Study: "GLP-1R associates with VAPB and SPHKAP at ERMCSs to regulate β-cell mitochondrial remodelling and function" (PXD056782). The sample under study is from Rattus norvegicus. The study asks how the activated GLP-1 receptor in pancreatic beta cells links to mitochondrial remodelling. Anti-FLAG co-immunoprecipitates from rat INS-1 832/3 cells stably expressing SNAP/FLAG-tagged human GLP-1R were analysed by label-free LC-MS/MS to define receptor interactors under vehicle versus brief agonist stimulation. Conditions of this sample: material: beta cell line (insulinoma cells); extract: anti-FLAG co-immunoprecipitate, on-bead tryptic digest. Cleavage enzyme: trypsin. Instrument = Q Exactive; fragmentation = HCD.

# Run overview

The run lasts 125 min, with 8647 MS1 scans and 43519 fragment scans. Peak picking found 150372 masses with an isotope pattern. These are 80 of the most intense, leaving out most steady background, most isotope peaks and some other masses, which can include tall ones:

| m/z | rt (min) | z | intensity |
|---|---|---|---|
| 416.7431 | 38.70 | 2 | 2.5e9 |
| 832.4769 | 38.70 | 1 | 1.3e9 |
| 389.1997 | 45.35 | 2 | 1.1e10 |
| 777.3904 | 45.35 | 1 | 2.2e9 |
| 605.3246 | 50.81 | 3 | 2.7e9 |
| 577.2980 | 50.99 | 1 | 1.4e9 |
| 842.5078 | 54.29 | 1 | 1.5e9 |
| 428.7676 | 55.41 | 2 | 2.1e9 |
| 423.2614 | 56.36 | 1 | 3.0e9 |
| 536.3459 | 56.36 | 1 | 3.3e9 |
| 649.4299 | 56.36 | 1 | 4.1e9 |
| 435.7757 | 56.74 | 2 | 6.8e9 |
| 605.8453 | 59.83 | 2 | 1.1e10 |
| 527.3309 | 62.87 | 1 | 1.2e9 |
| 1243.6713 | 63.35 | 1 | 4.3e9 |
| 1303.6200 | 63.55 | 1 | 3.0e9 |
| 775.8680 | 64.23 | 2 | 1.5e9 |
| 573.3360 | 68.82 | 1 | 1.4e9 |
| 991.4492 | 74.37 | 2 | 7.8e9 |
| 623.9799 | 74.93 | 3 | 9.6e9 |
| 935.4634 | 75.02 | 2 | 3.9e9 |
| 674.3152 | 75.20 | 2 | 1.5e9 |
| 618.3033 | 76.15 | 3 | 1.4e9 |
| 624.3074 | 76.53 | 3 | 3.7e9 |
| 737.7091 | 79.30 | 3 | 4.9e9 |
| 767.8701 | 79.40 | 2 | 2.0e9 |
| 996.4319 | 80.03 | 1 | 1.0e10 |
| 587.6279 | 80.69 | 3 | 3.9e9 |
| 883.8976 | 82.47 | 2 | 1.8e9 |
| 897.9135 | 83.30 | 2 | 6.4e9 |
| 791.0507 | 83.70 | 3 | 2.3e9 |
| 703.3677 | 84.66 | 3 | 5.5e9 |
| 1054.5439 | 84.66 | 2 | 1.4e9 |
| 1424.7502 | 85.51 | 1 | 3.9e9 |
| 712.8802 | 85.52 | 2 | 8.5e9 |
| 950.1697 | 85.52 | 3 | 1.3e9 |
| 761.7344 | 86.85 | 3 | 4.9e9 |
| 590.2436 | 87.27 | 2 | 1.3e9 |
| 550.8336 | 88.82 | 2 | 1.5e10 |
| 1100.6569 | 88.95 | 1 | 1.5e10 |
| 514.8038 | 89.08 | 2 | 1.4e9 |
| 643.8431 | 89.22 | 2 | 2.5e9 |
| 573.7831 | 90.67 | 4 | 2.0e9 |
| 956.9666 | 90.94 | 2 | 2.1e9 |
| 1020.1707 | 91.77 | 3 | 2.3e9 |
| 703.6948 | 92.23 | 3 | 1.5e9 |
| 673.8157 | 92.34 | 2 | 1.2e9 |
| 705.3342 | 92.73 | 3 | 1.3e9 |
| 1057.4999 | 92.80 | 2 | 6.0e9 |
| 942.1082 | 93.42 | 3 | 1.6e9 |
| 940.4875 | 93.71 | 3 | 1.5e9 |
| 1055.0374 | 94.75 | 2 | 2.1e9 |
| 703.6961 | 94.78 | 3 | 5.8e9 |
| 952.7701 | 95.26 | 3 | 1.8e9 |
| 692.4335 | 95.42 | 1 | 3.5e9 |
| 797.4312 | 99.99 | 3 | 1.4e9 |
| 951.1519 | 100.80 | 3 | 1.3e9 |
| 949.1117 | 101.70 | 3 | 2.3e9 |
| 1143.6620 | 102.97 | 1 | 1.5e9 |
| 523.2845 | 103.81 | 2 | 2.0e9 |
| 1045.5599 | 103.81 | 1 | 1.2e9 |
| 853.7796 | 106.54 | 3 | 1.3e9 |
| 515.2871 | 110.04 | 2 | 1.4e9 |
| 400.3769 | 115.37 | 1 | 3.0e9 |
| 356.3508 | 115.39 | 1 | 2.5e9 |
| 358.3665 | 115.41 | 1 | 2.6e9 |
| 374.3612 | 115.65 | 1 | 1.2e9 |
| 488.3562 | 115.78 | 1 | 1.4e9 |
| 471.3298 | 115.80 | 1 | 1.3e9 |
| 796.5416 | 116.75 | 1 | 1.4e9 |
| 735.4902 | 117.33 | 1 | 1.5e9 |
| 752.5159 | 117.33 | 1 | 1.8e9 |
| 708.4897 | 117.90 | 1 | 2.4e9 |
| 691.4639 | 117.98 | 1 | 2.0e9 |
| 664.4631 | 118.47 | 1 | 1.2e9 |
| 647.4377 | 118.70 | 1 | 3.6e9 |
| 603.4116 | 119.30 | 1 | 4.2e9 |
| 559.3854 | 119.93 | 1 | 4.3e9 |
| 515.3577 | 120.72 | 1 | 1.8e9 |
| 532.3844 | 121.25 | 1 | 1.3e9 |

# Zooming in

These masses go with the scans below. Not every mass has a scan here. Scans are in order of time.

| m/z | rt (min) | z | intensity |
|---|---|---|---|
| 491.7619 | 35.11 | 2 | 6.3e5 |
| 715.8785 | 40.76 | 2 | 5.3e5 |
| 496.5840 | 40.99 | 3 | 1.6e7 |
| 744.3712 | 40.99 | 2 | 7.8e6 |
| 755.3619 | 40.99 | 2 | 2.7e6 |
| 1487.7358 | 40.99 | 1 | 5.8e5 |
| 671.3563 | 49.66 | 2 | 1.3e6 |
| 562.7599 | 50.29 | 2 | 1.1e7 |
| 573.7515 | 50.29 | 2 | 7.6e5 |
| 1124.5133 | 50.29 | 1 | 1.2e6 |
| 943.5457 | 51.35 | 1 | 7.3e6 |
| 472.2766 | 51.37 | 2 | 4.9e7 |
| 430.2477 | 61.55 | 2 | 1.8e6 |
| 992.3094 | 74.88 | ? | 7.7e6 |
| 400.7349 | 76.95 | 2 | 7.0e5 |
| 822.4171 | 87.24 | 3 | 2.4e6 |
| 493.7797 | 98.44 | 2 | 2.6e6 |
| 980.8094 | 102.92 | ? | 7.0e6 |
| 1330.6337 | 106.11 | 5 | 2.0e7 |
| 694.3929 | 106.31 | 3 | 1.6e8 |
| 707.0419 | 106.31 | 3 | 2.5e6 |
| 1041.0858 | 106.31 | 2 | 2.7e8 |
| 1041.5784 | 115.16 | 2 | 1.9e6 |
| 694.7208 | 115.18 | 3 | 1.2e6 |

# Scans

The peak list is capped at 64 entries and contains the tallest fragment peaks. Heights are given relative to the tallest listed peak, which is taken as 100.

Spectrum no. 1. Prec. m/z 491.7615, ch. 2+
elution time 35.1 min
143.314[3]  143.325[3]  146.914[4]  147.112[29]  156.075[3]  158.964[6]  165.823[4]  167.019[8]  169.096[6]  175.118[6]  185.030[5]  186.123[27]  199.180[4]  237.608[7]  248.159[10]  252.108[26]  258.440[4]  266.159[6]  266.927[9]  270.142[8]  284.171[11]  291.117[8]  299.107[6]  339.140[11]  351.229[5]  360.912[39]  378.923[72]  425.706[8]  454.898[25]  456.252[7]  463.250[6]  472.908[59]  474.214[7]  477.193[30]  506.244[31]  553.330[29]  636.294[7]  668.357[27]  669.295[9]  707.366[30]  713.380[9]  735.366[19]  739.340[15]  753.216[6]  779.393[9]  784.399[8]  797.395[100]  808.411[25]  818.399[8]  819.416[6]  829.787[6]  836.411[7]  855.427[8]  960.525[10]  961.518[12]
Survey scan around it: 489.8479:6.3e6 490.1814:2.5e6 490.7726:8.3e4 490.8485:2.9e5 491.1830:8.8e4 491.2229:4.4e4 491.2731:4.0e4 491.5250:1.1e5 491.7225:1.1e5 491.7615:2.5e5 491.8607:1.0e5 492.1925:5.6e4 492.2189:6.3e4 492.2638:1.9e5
Peptide matches: {"GKEDALVTK and a sodium ion in place of a proton (+21.982 Da), position not fixed by the fragments": "fairly high"}
Fragment assignments: 147.112 -> y1, 169.096 -> b2-NH3, 186.123 -> b2, 248.159 -> y2, 463.250 -> y8²⁺, 636.294 -> b6, 668.357 -> y6, 707.366 -> a7, 735.366 -> b7, 779.393 -> y7-H2O, 797.395 -> y7, 808.411 -> a8, 818.399 -> b8-H2O, 836.411 -> b8

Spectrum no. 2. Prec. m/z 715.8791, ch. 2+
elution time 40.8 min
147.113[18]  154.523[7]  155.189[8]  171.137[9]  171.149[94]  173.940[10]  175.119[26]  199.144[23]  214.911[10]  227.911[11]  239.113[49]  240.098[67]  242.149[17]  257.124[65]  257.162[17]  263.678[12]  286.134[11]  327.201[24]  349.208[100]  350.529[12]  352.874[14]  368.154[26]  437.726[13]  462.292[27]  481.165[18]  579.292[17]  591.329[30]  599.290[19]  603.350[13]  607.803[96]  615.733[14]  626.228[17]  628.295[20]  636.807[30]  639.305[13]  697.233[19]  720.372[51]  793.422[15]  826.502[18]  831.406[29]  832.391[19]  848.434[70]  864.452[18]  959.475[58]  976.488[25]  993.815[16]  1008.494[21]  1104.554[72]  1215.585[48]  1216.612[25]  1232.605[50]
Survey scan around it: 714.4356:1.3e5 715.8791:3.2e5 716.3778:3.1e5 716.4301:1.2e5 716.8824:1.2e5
Peptide matches: {"VVQQQQEEITTK": "high"}
Fragment assignments: 147.113 -> y1, 171.149 -> a2, 199.144 -> b2, 257.124 -> int(QQ), 327.201 -> b3, 349.208 -> y3, 462.292 -> y4, 591.329 -> y5, 607.803 -> y10-H2O²⁺, 720.372 -> y6, 831.406 -> y7-NH3, 848.434 -> y7, 959.475 -> y8-NH3, 976.488 -> y8, 1104.554 -> y9, 1215.585 -> y10-NH3, 1232.605 -> y10

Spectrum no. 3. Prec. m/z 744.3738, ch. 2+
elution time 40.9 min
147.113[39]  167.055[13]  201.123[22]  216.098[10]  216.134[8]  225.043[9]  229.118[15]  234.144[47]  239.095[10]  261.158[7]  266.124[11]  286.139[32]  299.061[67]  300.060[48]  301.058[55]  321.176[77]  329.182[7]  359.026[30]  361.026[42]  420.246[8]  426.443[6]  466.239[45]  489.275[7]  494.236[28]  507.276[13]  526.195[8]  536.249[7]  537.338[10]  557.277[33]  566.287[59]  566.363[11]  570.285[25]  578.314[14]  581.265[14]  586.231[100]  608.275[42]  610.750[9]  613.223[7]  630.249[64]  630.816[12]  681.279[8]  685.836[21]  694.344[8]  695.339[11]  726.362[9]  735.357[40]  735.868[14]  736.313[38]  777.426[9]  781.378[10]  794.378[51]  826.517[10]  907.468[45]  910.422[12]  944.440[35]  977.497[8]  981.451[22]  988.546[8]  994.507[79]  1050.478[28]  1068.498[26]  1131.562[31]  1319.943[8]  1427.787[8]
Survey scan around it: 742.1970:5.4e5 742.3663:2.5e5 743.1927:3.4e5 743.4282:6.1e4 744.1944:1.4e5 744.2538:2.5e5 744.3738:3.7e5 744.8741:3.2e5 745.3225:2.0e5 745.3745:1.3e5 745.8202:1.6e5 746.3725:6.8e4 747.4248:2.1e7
Peptide matches: {"VEGAHSLSEASVSSK": "high"}
Fragment assignments: 147.113 -> y1, 201.123 -> a2, 216.134 -> y2-H2O, 229.118 -> b2, 234.144 -> y2, 266.124 -> int(GAH), 286.139 -> b3, 321.176 -> y3, 420.246 -> y4, 466.239 -> a5, 489.275 -> y5-H2O, 494.236 -> b5, 507.276 -> y5, 557.277 -> y11-H2O²⁺, 566.287 -> y11²⁺, 578.314 -> y6, 581.265 -> b6, 685.836 -> y14-H2O²⁺, 694.344 -> b7, 735.357 -> precursor-H2O²⁺, 735.868 -> precursor-NH3²⁺, 781.378 -> b8, 794.378 -> y8, 907.468 -> y9, 910.422 -> b9, 977.497 -> y10-NH3, 981.451 -> b10, 994.507 -> y10, 1050.478 -> b11-H2O, 1068.498 -> b11, 1131.562 -> y11

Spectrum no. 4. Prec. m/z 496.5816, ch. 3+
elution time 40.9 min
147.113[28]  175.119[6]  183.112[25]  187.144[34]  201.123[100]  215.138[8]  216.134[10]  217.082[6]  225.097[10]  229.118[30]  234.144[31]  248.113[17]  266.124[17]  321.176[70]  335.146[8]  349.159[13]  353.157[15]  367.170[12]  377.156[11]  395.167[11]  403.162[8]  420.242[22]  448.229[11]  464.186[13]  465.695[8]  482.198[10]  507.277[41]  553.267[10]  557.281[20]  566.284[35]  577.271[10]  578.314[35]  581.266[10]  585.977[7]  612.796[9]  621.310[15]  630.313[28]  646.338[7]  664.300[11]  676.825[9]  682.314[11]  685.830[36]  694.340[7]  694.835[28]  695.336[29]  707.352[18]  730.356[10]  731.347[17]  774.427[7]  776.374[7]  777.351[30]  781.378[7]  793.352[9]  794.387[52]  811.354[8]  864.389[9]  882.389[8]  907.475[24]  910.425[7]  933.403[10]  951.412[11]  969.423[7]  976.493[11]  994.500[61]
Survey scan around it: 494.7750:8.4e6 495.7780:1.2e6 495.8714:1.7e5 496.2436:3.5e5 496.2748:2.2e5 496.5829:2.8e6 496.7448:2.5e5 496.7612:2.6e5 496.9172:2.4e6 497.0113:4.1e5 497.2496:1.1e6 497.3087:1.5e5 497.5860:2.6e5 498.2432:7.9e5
The same neutral mass as scan 3, in a different charge state and at about the same time. Shared peaks include that scan's y3, y4, y5, y6, y8, y9, y10 and y11²⁺.
Peptide matches: {"VEGAHSLSEASVSSK": "high"}
Fragment assignments: 147.113 -> y1, 201.123 -> a2, 216.134 -> y2-H2O, 217.082 -> int(SE), 225.097 -> int(HS), 229.118 -> b2, 234.144 -> y2, 266.124 -> int(GAH), 321.176 -> y3, 353.157 -> int(GAHS), 395.167 -> int(EGAH), 420.242 -> y4, 507.277 -> y5, 553.267 -> a6, 557.281 -> y11-H2O²⁺, 566.284 -> y11²⁺, 578.314 -> y6, 581.266 -> b6, 621.310 -> y13-H2O²⁺, 630.313 -> y13²⁺, 685.830 -> y14-H2O²⁺, 694.835 -> y14²⁺, 695.336 -> y14²⁺ iso1, 707.352 -> y7, 776.374 -> y8-H2O, 781.378 -> b8, 794.387 -> y8, 907.475 -> y9, 910.425 -> b9, 976.493 -> y10-H2O, 994.500 -> y10

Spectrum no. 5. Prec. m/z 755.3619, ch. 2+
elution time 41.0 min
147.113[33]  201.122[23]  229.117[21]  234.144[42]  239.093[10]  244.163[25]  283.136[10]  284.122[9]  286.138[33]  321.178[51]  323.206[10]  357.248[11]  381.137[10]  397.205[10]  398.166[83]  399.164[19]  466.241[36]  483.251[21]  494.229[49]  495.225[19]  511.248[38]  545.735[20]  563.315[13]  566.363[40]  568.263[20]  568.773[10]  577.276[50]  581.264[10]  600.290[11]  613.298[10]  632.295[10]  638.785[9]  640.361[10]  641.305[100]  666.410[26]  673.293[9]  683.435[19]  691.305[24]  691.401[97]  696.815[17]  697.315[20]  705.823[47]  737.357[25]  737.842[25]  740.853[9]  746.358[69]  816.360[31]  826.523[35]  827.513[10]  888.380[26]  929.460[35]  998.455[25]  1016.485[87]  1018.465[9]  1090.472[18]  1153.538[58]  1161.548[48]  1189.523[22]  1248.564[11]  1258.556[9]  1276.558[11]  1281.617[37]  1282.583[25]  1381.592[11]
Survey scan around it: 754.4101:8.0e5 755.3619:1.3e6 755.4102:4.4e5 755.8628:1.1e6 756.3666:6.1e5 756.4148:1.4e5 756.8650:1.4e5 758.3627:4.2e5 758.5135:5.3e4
Relative to scan 3, this peptide measures about 21.98 Da heavier. The peaks in common include that scan's b2, b3, b5, b6, y1, y2 and y3. Moved by the same mass: that scan's b11 to 1090.472, y8 to 816.360, y9 to 929.460, y10 to 1016.485, y11 to 1153.538.
Peptide matches: {"VEGAHSLSEASVSSK and a sodium ion in place of a proton (+21.982 Da), position not fixed by the fragments": "fairly high"}
Fragment assignments: 147.113 -> y1, 201.122 -> a2, 229.117 -> b2, 234.144 -> y2, 286.138 -> b3, 321.178 -> y3, 466.241 -> a5, 494.229 -> b5, 545.735 -> b11²⁺, 568.263 -> y11-H2O²⁺, 568.773 -> y11-NH3²⁺, 577.276 -> y11²⁺, 581.264 -> b6, 632.295 -> y13-H2O²⁺, 638.785 -> b13²⁺, 641.305 -> y13²⁺, 673.293 -> b14-H2O²⁺, 696.815 -> y14-H2O²⁺, 697.315 -> y14-NH3²⁺, 705.823 -> y14²⁺, 746.358 -> precursor-H2O²⁺, 816.360 -> y8, 929.460 -> y9, 998.455 -> y10-H2O, 1016.485 -> y10, 1090.472 -> b11, 1153.538 -> y11, 1161.548 -> a12, 1189.523 -> b12, 1258.556 -> b13-H2O, 1276.558 -> b13, 1281.617 -> y13

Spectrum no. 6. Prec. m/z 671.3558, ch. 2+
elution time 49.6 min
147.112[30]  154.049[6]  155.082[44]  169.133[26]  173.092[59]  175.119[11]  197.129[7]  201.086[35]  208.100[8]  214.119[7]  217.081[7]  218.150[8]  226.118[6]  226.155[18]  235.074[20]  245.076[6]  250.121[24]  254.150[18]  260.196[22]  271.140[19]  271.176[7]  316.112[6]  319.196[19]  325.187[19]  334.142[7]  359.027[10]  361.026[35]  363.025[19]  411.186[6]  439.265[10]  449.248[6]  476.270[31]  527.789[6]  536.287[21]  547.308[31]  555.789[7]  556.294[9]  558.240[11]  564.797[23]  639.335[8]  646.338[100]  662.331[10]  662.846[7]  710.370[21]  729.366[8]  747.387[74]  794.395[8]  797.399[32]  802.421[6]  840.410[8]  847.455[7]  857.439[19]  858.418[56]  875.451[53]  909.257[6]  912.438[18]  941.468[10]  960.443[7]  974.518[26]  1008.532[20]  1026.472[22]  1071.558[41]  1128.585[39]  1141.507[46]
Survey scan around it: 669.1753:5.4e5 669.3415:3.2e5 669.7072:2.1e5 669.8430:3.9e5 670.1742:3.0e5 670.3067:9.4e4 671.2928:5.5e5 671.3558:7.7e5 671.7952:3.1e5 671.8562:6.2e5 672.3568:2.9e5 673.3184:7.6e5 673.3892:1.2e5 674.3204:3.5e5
Peptide matches: {"GGVGPVQTPTETAK": "high"}
Fragment assignments: 147.112 -> y1, 155.082 -> int(GP), 169.133 -> int(PV-CO), 173.092 -> int(TA), 197.129 -> int(PV), 214.119 -> b3, 218.150 -> y2, 254.150 -> int(VGP), 271.140 -> b4, 319.196 -> y3, 325.187 -> int(PVQ), 449.248 -> b6-H2O, 536.287 -> y10²⁺, 555.789 -> y11-H2O²⁺, 564.797 -> y11²⁺, 646.338 -> y6, 662.846 -> precursor-NH3²⁺, 747.387 -> y7, 857.439 -> y8-H2O, 858.418 -> y8-NH3, 875.451 -> y8, 974.518 -> y9, 1071.558 -> y10, 1128.585 -> y11

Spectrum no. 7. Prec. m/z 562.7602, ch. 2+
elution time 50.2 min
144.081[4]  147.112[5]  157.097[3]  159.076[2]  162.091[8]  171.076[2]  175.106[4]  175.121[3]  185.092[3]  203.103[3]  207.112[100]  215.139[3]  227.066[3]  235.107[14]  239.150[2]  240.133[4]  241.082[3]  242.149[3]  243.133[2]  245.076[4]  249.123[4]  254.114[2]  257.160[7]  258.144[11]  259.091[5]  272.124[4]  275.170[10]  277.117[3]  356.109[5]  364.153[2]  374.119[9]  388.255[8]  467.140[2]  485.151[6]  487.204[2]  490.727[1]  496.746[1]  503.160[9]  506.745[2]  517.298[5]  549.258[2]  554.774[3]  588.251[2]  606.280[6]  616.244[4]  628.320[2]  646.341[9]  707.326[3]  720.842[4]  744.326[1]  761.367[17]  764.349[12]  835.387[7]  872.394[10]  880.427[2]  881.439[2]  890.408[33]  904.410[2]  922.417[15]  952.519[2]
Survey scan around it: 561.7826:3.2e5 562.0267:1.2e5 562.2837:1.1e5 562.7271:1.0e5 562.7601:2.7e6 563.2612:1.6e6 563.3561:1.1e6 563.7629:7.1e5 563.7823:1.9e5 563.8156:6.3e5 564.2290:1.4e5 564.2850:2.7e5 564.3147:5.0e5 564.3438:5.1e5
Peptide matches: {"SFEDEEIQK": "high"}
Fragment assignments: 147.112 -> y1, 207.112 -> a2, 215.139 -> int(EI-CO), 227.066 -> int(ED-H2O), 235.107 -> b2, 241.082 -> int(EE-H2O), 242.149 -> int(IQ), 243.133 -> int(EI), 245.076 -> int(ED), 249.123 -> int(FE-CO), 257.160 -> y2-H2O, 258.144 -> y2-NH3, 259.091 -> int(EE), 275.170 -> y2, 277.117 -> int(FE), 356.109 -> int(EDE-H2O), 364.153 -> b3, 374.119 -> int(EDE), 388.255 -> y3, 487.204 -> int(DEEI), 503.160 -> int(EDEE), 517.298 -> y4, 646.341 -> y5, 761.367 -> y6, 872.394 -> y7-H2O, 890.408 -> y7

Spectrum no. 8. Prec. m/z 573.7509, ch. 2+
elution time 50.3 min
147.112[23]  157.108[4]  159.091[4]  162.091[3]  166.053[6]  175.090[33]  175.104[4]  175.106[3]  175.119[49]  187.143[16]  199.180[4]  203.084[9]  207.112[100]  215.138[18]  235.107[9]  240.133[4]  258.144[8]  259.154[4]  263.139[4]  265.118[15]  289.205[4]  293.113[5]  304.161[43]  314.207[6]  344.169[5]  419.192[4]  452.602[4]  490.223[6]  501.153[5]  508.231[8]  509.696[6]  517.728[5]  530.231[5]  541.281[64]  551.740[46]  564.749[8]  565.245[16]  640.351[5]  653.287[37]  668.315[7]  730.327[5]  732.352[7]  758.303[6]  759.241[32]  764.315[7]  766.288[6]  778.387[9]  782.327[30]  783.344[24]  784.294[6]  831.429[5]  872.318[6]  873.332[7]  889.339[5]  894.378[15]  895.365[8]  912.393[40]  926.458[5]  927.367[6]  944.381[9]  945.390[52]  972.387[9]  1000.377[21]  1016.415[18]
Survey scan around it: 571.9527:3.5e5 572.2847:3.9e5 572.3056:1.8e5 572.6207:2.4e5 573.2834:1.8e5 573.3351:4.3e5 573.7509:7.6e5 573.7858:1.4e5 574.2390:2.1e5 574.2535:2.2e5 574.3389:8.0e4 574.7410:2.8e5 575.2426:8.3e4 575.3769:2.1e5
Against scan 7, this peptide measures about 21.98 Da heavier. Recurring here: that scan's b2 and y1. Moved by the same mass: scan 7's y6 to 783.344, y7 to 912.393.
Peptide matches: {"SFEDEEIQK plus a sodium ion in place of a proton (+21.982 Da), site not determined": "fairly high"}
Fragment assignments: 147.112 -> y1, 207.112 -> a2, 235.107 -> b2, 258.144 -> y2-NH3, 259.154 -> y4²⁺, 501.153 -> b4, 530.231 -> y8²⁺, 564.749 -> precursor-H2O²⁺, 565.245 -> precursor-NH3²⁺, 759.241 -> b6, 783.344 -> y6, 872.318 -> b7, 894.378 -> y7-H2O, 895.365 -> y7-NH3, 912.393 -> y7, 972.387 -> a8, 1000.377 -> b8

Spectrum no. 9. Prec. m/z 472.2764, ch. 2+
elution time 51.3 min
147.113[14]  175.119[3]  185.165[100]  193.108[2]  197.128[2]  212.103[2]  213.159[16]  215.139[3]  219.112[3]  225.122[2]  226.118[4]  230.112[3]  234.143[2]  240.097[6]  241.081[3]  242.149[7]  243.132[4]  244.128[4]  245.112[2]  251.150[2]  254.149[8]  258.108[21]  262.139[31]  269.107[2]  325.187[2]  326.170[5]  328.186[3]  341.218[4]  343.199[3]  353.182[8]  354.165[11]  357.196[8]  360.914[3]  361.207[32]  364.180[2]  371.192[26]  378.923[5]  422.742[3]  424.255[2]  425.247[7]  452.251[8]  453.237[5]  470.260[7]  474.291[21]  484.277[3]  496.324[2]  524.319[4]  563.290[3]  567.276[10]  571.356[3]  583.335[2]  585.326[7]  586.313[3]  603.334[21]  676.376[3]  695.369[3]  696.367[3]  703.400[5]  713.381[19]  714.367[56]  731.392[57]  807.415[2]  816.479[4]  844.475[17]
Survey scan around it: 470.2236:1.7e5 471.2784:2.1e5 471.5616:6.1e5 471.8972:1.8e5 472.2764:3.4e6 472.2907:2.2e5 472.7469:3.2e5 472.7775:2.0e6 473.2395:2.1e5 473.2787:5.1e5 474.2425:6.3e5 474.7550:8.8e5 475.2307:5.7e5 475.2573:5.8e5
Peptide matches: {"VIQEIVDK": "high"}
Fragment assignments: 147.113 -> y1, 185.165 -> a2, 213.159 -> b2, 215.139 -> int(EI-CO), 225.122 -> int(EI-H2O), 230.112 -> int(QE-CO), 240.097 -> int(QE-H2O), 242.149 -> int(IQ), 243.132 -> int(EI), 244.128 -> y2-H2O, 245.112 -> y2-NH3, 258.108 -> int(QE), 262.139 -> y2, 328.186 -> int(IVD), 341.218 -> b3, 343.199 -> y3-H2O, 353.182 -> int(IQE-H2O), 357.196 -> y6-H2O²⁺, 361.207 -> y3, 371.192 -> int(IQE), 422.742 -> y7²⁺, 452.251 -> b4-H2O, 453.237 -> b4-NH3, 470.260 -> b4, 474.291 -> y4, 484.277 -> int(IQEI), 585.326 -> y5-H2O, 586.313 -> y5-NH3, 603.334 -> y5, 713.381 -> y6-H2O, 714.367 -> y6-NH3, 731.392 -> y6, 844.475 -> y7

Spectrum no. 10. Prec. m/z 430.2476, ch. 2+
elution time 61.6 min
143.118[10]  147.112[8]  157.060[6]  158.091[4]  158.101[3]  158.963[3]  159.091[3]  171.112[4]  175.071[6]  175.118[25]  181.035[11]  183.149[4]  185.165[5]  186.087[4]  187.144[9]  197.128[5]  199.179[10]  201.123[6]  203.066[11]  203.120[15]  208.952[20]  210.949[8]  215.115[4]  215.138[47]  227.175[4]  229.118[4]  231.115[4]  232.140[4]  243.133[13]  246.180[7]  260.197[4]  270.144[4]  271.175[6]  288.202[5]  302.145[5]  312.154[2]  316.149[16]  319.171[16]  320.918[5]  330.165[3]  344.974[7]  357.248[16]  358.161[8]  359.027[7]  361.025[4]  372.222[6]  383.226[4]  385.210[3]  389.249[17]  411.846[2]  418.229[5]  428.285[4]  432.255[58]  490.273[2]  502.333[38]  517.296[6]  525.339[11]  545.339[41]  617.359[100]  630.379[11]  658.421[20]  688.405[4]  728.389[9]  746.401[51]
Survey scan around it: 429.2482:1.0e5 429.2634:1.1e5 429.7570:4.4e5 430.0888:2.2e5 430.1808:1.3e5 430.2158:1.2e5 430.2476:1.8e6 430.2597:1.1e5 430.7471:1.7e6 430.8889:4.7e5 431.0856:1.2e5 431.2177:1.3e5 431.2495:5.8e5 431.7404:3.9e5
Peptide matches: {"LEDLTLR": "high"}
Fragment assignments: 158.091 -> y1-NH3, 175.118 -> y1, 201.123 -> int(DL-CO), 215.138 -> a2, 229.118 -> int(DL), 243.133 -> b2, 271.175 -> y2-NH3, 288.202 -> y2, 330.165 -> a3, 358.161 -> b3, 372.222 -> y3-NH3, 389.249 -> y3, 502.333 -> y4, 617.359 -> y5, 728.389 -> y6-H2O, 746.401 -> y6

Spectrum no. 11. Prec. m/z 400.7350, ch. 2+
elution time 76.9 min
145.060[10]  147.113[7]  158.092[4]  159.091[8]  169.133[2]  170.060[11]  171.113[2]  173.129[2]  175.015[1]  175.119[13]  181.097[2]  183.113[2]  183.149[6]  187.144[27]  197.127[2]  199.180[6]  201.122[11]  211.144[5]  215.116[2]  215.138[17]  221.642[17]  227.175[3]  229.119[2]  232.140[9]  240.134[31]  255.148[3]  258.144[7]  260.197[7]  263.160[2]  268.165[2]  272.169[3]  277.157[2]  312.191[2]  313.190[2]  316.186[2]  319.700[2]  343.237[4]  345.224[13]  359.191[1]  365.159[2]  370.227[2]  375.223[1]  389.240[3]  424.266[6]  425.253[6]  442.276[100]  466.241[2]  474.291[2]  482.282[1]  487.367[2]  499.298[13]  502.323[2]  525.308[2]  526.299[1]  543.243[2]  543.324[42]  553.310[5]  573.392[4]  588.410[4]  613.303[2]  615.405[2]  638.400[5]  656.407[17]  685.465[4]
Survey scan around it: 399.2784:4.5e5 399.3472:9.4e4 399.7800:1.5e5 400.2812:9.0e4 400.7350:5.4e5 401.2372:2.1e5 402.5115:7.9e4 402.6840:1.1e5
Peptide matches: {"(+43.01)-TLTPLGR": "fairly high"}
Fragment assignments: 145.060 -> b1, 158.092 -> y1-NH3, 171.113 -> int(LG), 175.119 -> y1, 183.149 -> int(PL-CO), 187.144 -> int(LT-CO), 197.127 -> int(LT-H2O), 211.144 -> int(PL), 215.116 -> y2-NH3, 215.138 -> int(LT), 221.642 -> y4²⁺, 232.140 -> y2, 240.134 -> b2-H2O, 258.144 -> b2, 263.160 -> y5-H2O²⁺, 268.165 -> int(PLG), 272.169 -> y5²⁺, 312.191 -> int(LTP), 319.700 -> y6-H2O²⁺, 345.224 -> y3, 359.191 -> b3, 424.266 -> y4-H2O, 425.253 -> y4-NH3, 442.276 -> y4, 525.308 -> y5-H2O, 526.299 -> y5-NH3, 543.324 -> y5, 638.400 -> y6-H2O, 656.407 -> y6

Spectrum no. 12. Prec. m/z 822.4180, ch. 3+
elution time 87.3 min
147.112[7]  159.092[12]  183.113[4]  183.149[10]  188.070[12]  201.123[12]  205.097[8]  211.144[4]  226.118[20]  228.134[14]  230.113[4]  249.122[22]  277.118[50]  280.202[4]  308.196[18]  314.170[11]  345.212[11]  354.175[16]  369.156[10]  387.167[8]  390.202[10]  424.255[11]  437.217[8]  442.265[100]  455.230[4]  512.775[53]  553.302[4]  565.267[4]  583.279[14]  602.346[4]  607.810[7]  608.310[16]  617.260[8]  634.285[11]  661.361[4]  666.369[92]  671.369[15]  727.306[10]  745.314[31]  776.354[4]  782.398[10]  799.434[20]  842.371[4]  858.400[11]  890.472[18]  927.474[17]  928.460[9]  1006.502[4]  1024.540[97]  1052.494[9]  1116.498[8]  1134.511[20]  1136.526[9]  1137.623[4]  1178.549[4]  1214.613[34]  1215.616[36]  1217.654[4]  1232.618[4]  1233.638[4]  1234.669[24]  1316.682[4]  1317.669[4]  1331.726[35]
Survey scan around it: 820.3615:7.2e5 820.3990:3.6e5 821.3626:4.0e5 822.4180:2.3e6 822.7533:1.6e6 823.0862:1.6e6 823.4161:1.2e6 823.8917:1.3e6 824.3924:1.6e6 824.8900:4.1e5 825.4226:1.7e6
Peptide matches: {"FELPMGTTEQPPLPQQTQPPTK": "high"}
Fragment assignments: 147.112 -> y1, 183.149 -> int(LP-CO), 211.144 -> int(LP), 226.118 -> int(QP), 230.113 -> int(QT), 249.122 -> a2, 277.118 -> b2, 308.196 -> int(PPL), 345.212 -> y3, 354.175 -> int(PQQ), 387.167 -> int(PMGT), 390.202 -> b3, 424.255 -> y4-H2O, 442.265 -> y4, 512.775 -> y9²⁺, 553.302 -> y5-NH3, 583.279 -> int(PQQTQ), 617.260 -> int(PMGTTE), 661.361 -> int(PPLPQQ), 666.369 -> y12²⁺, 671.369 -> y6, 776.354 -> b7, 782.398 -> y7-NH3, 799.434 -> y7, 1024.540 -> y9, 1116.498 -> b10-H2O, 1134.511 -> b10, 1137.623 -> y10, 1217.654 -> y11-NH3, 1234.669 -> y11, 1331.726 -> y12

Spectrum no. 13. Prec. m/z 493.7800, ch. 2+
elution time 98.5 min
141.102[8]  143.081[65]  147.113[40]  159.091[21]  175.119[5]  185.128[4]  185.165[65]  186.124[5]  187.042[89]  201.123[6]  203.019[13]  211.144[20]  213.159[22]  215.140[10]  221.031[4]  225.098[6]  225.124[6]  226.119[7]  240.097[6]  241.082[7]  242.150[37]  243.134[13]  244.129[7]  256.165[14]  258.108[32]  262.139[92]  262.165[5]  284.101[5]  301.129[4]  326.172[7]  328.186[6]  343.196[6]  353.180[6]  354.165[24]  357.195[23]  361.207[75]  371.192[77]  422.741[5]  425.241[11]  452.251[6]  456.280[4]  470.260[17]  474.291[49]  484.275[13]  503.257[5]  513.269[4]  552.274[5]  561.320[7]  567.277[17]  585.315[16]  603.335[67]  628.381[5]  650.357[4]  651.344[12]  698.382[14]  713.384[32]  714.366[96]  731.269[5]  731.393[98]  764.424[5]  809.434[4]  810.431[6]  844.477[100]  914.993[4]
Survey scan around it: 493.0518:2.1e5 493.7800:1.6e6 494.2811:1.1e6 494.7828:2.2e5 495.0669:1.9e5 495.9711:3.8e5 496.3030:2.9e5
Compared with scan 9, the neutral mass is about 43.01 Da heavier. The peaks in common include scan 9's y1, y2, y3, y4, y5, y6, y7 and y7²⁺. Moved by the same mass: scan 9's b2 to 256.165, b4 to 513.269.
Peptide matches: {"(+43.01)-VIQEIVDK": "fairly high"}
Fragment assignments: 143.081 -> b1, 147.113 -> y1, 185.165 -> int(IV-CO), 213.159 -> int(IV), 215.140 -> int(EI-CO), 225.124 -> int(EI-H2O), 240.097 -> int(QE-H2O), 242.150 -> int(IQ), 243.134 -> int(EI), 244.129 -> y2-H2O, 256.165 -> b2, 258.108 -> int(QE), 262.139 -> y2, 328.186 -> int(IVD), 343.196 -> y3-H2O, 353.180 -> int(IQE-H2O), 357.195 -> y6-H2O²⁺, 361.207 -> y3, 371.192 -> int(IQE), 422.741 -> y7²⁺, 456.280 -> y4-H2O, 470.260 -> int(QEIV), 474.291 -> y4, 484.275 -> int(IQEI), 513.269 -> b4, 603.335 -> y5, 713.384 -> y6-H2O, 714.366 -> y6-NH3, 731.393 -> y6, 844.477 -> y7

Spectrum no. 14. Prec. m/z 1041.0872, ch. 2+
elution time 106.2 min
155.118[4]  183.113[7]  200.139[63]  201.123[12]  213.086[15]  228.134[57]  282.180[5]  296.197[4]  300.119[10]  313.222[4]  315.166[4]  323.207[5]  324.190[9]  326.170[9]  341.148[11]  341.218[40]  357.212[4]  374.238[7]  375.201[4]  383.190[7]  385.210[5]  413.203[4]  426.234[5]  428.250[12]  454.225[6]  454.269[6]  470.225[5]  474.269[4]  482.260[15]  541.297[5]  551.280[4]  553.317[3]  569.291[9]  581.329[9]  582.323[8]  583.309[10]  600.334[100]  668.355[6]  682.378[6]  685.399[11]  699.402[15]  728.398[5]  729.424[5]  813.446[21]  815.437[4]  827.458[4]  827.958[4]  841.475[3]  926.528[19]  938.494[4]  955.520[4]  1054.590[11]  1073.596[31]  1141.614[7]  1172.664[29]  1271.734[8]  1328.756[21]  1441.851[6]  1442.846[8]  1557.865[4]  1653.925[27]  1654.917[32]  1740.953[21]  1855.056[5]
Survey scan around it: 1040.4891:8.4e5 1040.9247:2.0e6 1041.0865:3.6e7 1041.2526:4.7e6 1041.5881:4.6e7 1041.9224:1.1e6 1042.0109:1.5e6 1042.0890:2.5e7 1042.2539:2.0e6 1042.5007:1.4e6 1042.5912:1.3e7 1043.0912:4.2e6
Peptide matches: {"NLISPDLGVVFLNVPENLK": "high"}
Fragment assignments: 183.113 -> int(IS-H2O), 200.139 -> a2, 201.123 -> int(IS), 213.086 -> int(PD), 228.134 -> b2, 300.119 -> int(SPD), 313.222 -> a3, 323.207 -> b3-H2O, 324.190 -> b3-NH3, 326.170 -> int(PDL), 341.148 -> int(PEN), 341.218 -> b3, 357.212 -> y3-NH3, 374.238 -> y3, 375.201 -> int(FLN), 383.190 -> int(PDLG), 385.210 -> int(DLGV), 413.203 -> int(ISPD), 428.250 -> b4, 454.225 -> int(PENL), 474.269 -> int(VFLN), 482.260 -> int(PDLGV), 581.329 -> int(PDLGVV), 582.323 -> y5-H2O, 583.309 -> y5-NH3, 600.334 -> y5, 682.378 -> y6-NH3, 699.402 -> y6, 813.446 -> y7, 827.458 -> y15²⁺, 827.958 -> y15²⁺ iso1, 926.528 -> y8, 1073.596 -> y9, 1172.664 -> y10, 1271.734 -> y11, 1328.756 -> y12, 1441.851 -> y13, 1442.846 -> y13 iso1, 1653.925 -> y15, 1654.917 -> y15 iso1, 1740.953 -> y16

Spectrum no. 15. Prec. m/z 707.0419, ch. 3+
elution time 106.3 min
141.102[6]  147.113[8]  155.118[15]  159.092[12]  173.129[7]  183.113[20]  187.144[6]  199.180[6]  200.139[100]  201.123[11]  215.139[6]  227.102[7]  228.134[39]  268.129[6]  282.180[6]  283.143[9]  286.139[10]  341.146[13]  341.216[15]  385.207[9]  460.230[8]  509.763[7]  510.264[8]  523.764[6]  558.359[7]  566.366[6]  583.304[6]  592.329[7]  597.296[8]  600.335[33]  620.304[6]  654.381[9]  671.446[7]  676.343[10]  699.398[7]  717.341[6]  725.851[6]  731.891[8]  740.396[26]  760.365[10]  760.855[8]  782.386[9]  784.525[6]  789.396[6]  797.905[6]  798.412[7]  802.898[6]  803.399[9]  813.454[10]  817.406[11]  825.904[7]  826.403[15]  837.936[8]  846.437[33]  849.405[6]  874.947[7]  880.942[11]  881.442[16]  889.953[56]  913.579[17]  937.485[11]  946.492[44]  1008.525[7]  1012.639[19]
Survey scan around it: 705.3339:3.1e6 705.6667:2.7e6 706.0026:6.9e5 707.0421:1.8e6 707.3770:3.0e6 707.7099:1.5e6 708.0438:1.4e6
Peptide matches: {"NLISPDLGVVFLNVPENLK and a calcium ion in place of two protons (+37.947 Da), position not fixed by the fragments": "low"}
Fragment assignments: 147.113 -> y1, 173.129 -> int(IS-CO), 183.113 -> int(IS-H2O), 200.139 -> a2, 201.123 -> int(IS), 227.102 -> int(PE), 228.134 -> b2, 341.146 -> int(PEN), 341.216 -> b3, 583.304 -> y5-NH3, 600.335 -> y5, 699.398 -> y6, 789.396 -> y14-NH3²⁺, 797.905 -> y14²⁺, 798.412 -> y14²⁺ iso1, 813.454 -> y7, 846.437 -> y15²⁺, 880.942 -> y16-H2O²⁺, 881.442 -> y16-NH3²⁺, 889.953 -> y16²⁺, 937.485 -> y17-H2O²⁺, 946.492 -> y17²⁺

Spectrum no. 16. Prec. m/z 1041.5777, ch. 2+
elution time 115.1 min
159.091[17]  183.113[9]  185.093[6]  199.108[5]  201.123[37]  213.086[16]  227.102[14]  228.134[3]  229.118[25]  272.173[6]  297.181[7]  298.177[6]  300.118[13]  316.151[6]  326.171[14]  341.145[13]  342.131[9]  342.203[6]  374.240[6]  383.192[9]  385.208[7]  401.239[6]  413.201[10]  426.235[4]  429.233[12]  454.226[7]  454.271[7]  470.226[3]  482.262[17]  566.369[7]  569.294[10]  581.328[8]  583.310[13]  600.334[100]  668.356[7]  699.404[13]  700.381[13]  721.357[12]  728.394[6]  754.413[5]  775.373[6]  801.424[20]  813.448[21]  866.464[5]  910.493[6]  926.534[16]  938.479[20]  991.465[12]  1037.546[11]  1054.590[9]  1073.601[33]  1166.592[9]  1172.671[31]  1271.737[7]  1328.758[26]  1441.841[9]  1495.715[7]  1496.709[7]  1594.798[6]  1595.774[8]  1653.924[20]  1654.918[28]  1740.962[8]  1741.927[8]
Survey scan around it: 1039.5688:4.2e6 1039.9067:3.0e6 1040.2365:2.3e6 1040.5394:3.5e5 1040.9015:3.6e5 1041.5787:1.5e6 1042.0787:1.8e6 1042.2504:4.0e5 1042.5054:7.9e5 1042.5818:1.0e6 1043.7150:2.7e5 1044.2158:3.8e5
Compared with scan 14, the neutral mass is about 0.98 Da heavier. Shared peaks include that scan's y8, y9, y10, y11, y12, y13, y15 and y16. Moved by the same mass: scan 14's b2 to 229.118, b3 to 342.203, b4 to 429.233.
Peptide matches: {"N(+0.98)LISPDLGVVFLNVPENLK": "high"}
Fragment assignments: 185.093 -> int(SP), 199.108 -> int(PE-CO), 201.123 -> a2, 213.086 -> int(PD), 227.102 -> int(PE), 228.134 -> int(LN), 229.118 -> b2, 298.177 -> int(ISP), 300.118 -> int(SPD), 326.171 -> int(PDL), 341.145 -> int(PEN), 342.203 -> b3, 374.240 -> y3, 383.192 -> int(PDLG), 385.208 -> int(DLGV), 401.239 -> a4, 413.201 -> int(ISPD), 429.233 -> b4, 454.226 -> int(PENL), 482.262 -> int(PDLGV), 581.328 -> int(PDLGVV), 583.310 -> y5-NH3, 600.334 -> y5, 699.404 -> y6, 813.448 -> y7, 910.493 -> b9, 926.534 -> y8, 1073.601 -> y9, 1172.671 -> y10, 1271.737 -> y11, 1328.758 -> y12, 1441.841 -> y13, 1653.924 -> y15, 1654.918 -> y15 iso1, 1740.962 -> y16

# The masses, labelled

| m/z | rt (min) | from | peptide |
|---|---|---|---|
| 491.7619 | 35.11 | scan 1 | GKEDALVTK with a sodium ion in place of a proton (+21.982 Da) (unlocalised) |
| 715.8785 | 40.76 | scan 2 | VVQQQQEEITTK |
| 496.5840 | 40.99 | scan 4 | VEGAHSLSEASVSSK |
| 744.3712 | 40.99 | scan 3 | VEGAHSLSEASVSSK |
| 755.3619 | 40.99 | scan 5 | VEGAHSLSEASVSSK with a sodium ion in place of a proton (+21.982 Da); the site is not settled |
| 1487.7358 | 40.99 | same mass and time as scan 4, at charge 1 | VEGAHSLSEASVSSK |
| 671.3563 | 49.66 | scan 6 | GGVGPVQTPTETAK |
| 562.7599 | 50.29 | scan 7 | SFEDEEIQK |
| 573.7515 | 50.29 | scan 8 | SFEDEEIQK with a sodium ion in place of a proton (+21.982 Da); the site is not settled |
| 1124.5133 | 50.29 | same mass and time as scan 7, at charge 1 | SFEDEEIQK |
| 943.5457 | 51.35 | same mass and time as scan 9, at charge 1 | VIQEIVDK |
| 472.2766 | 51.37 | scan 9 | VIQEIVDK |
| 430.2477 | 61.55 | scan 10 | LEDLTLR |
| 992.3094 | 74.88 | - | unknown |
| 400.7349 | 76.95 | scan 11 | (+43.01)-TLTPLGR |
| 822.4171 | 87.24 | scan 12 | FELPMGTTEQPPLPQQTQPPTK |
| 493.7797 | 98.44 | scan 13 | (+43.01)-VIQEIVDK |
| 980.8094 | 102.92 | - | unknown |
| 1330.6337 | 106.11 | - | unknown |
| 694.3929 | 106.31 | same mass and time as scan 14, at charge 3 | NLISPDLGVVFLNVPENLK |
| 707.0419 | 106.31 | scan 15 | NLISPDLGVVFLNVPENLK, carrying a calcium ion in place of two protons (+37.947 Da) at an undetermined site (only a guess) |
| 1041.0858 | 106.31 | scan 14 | NLISPDLGVVFLNVPENLK |
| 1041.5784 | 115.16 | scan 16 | N(+0.98)LISPDLGVVFLNVPENLK |
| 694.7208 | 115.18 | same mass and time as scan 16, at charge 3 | N(+0.98)LISPDLGVVFLNVPENLK |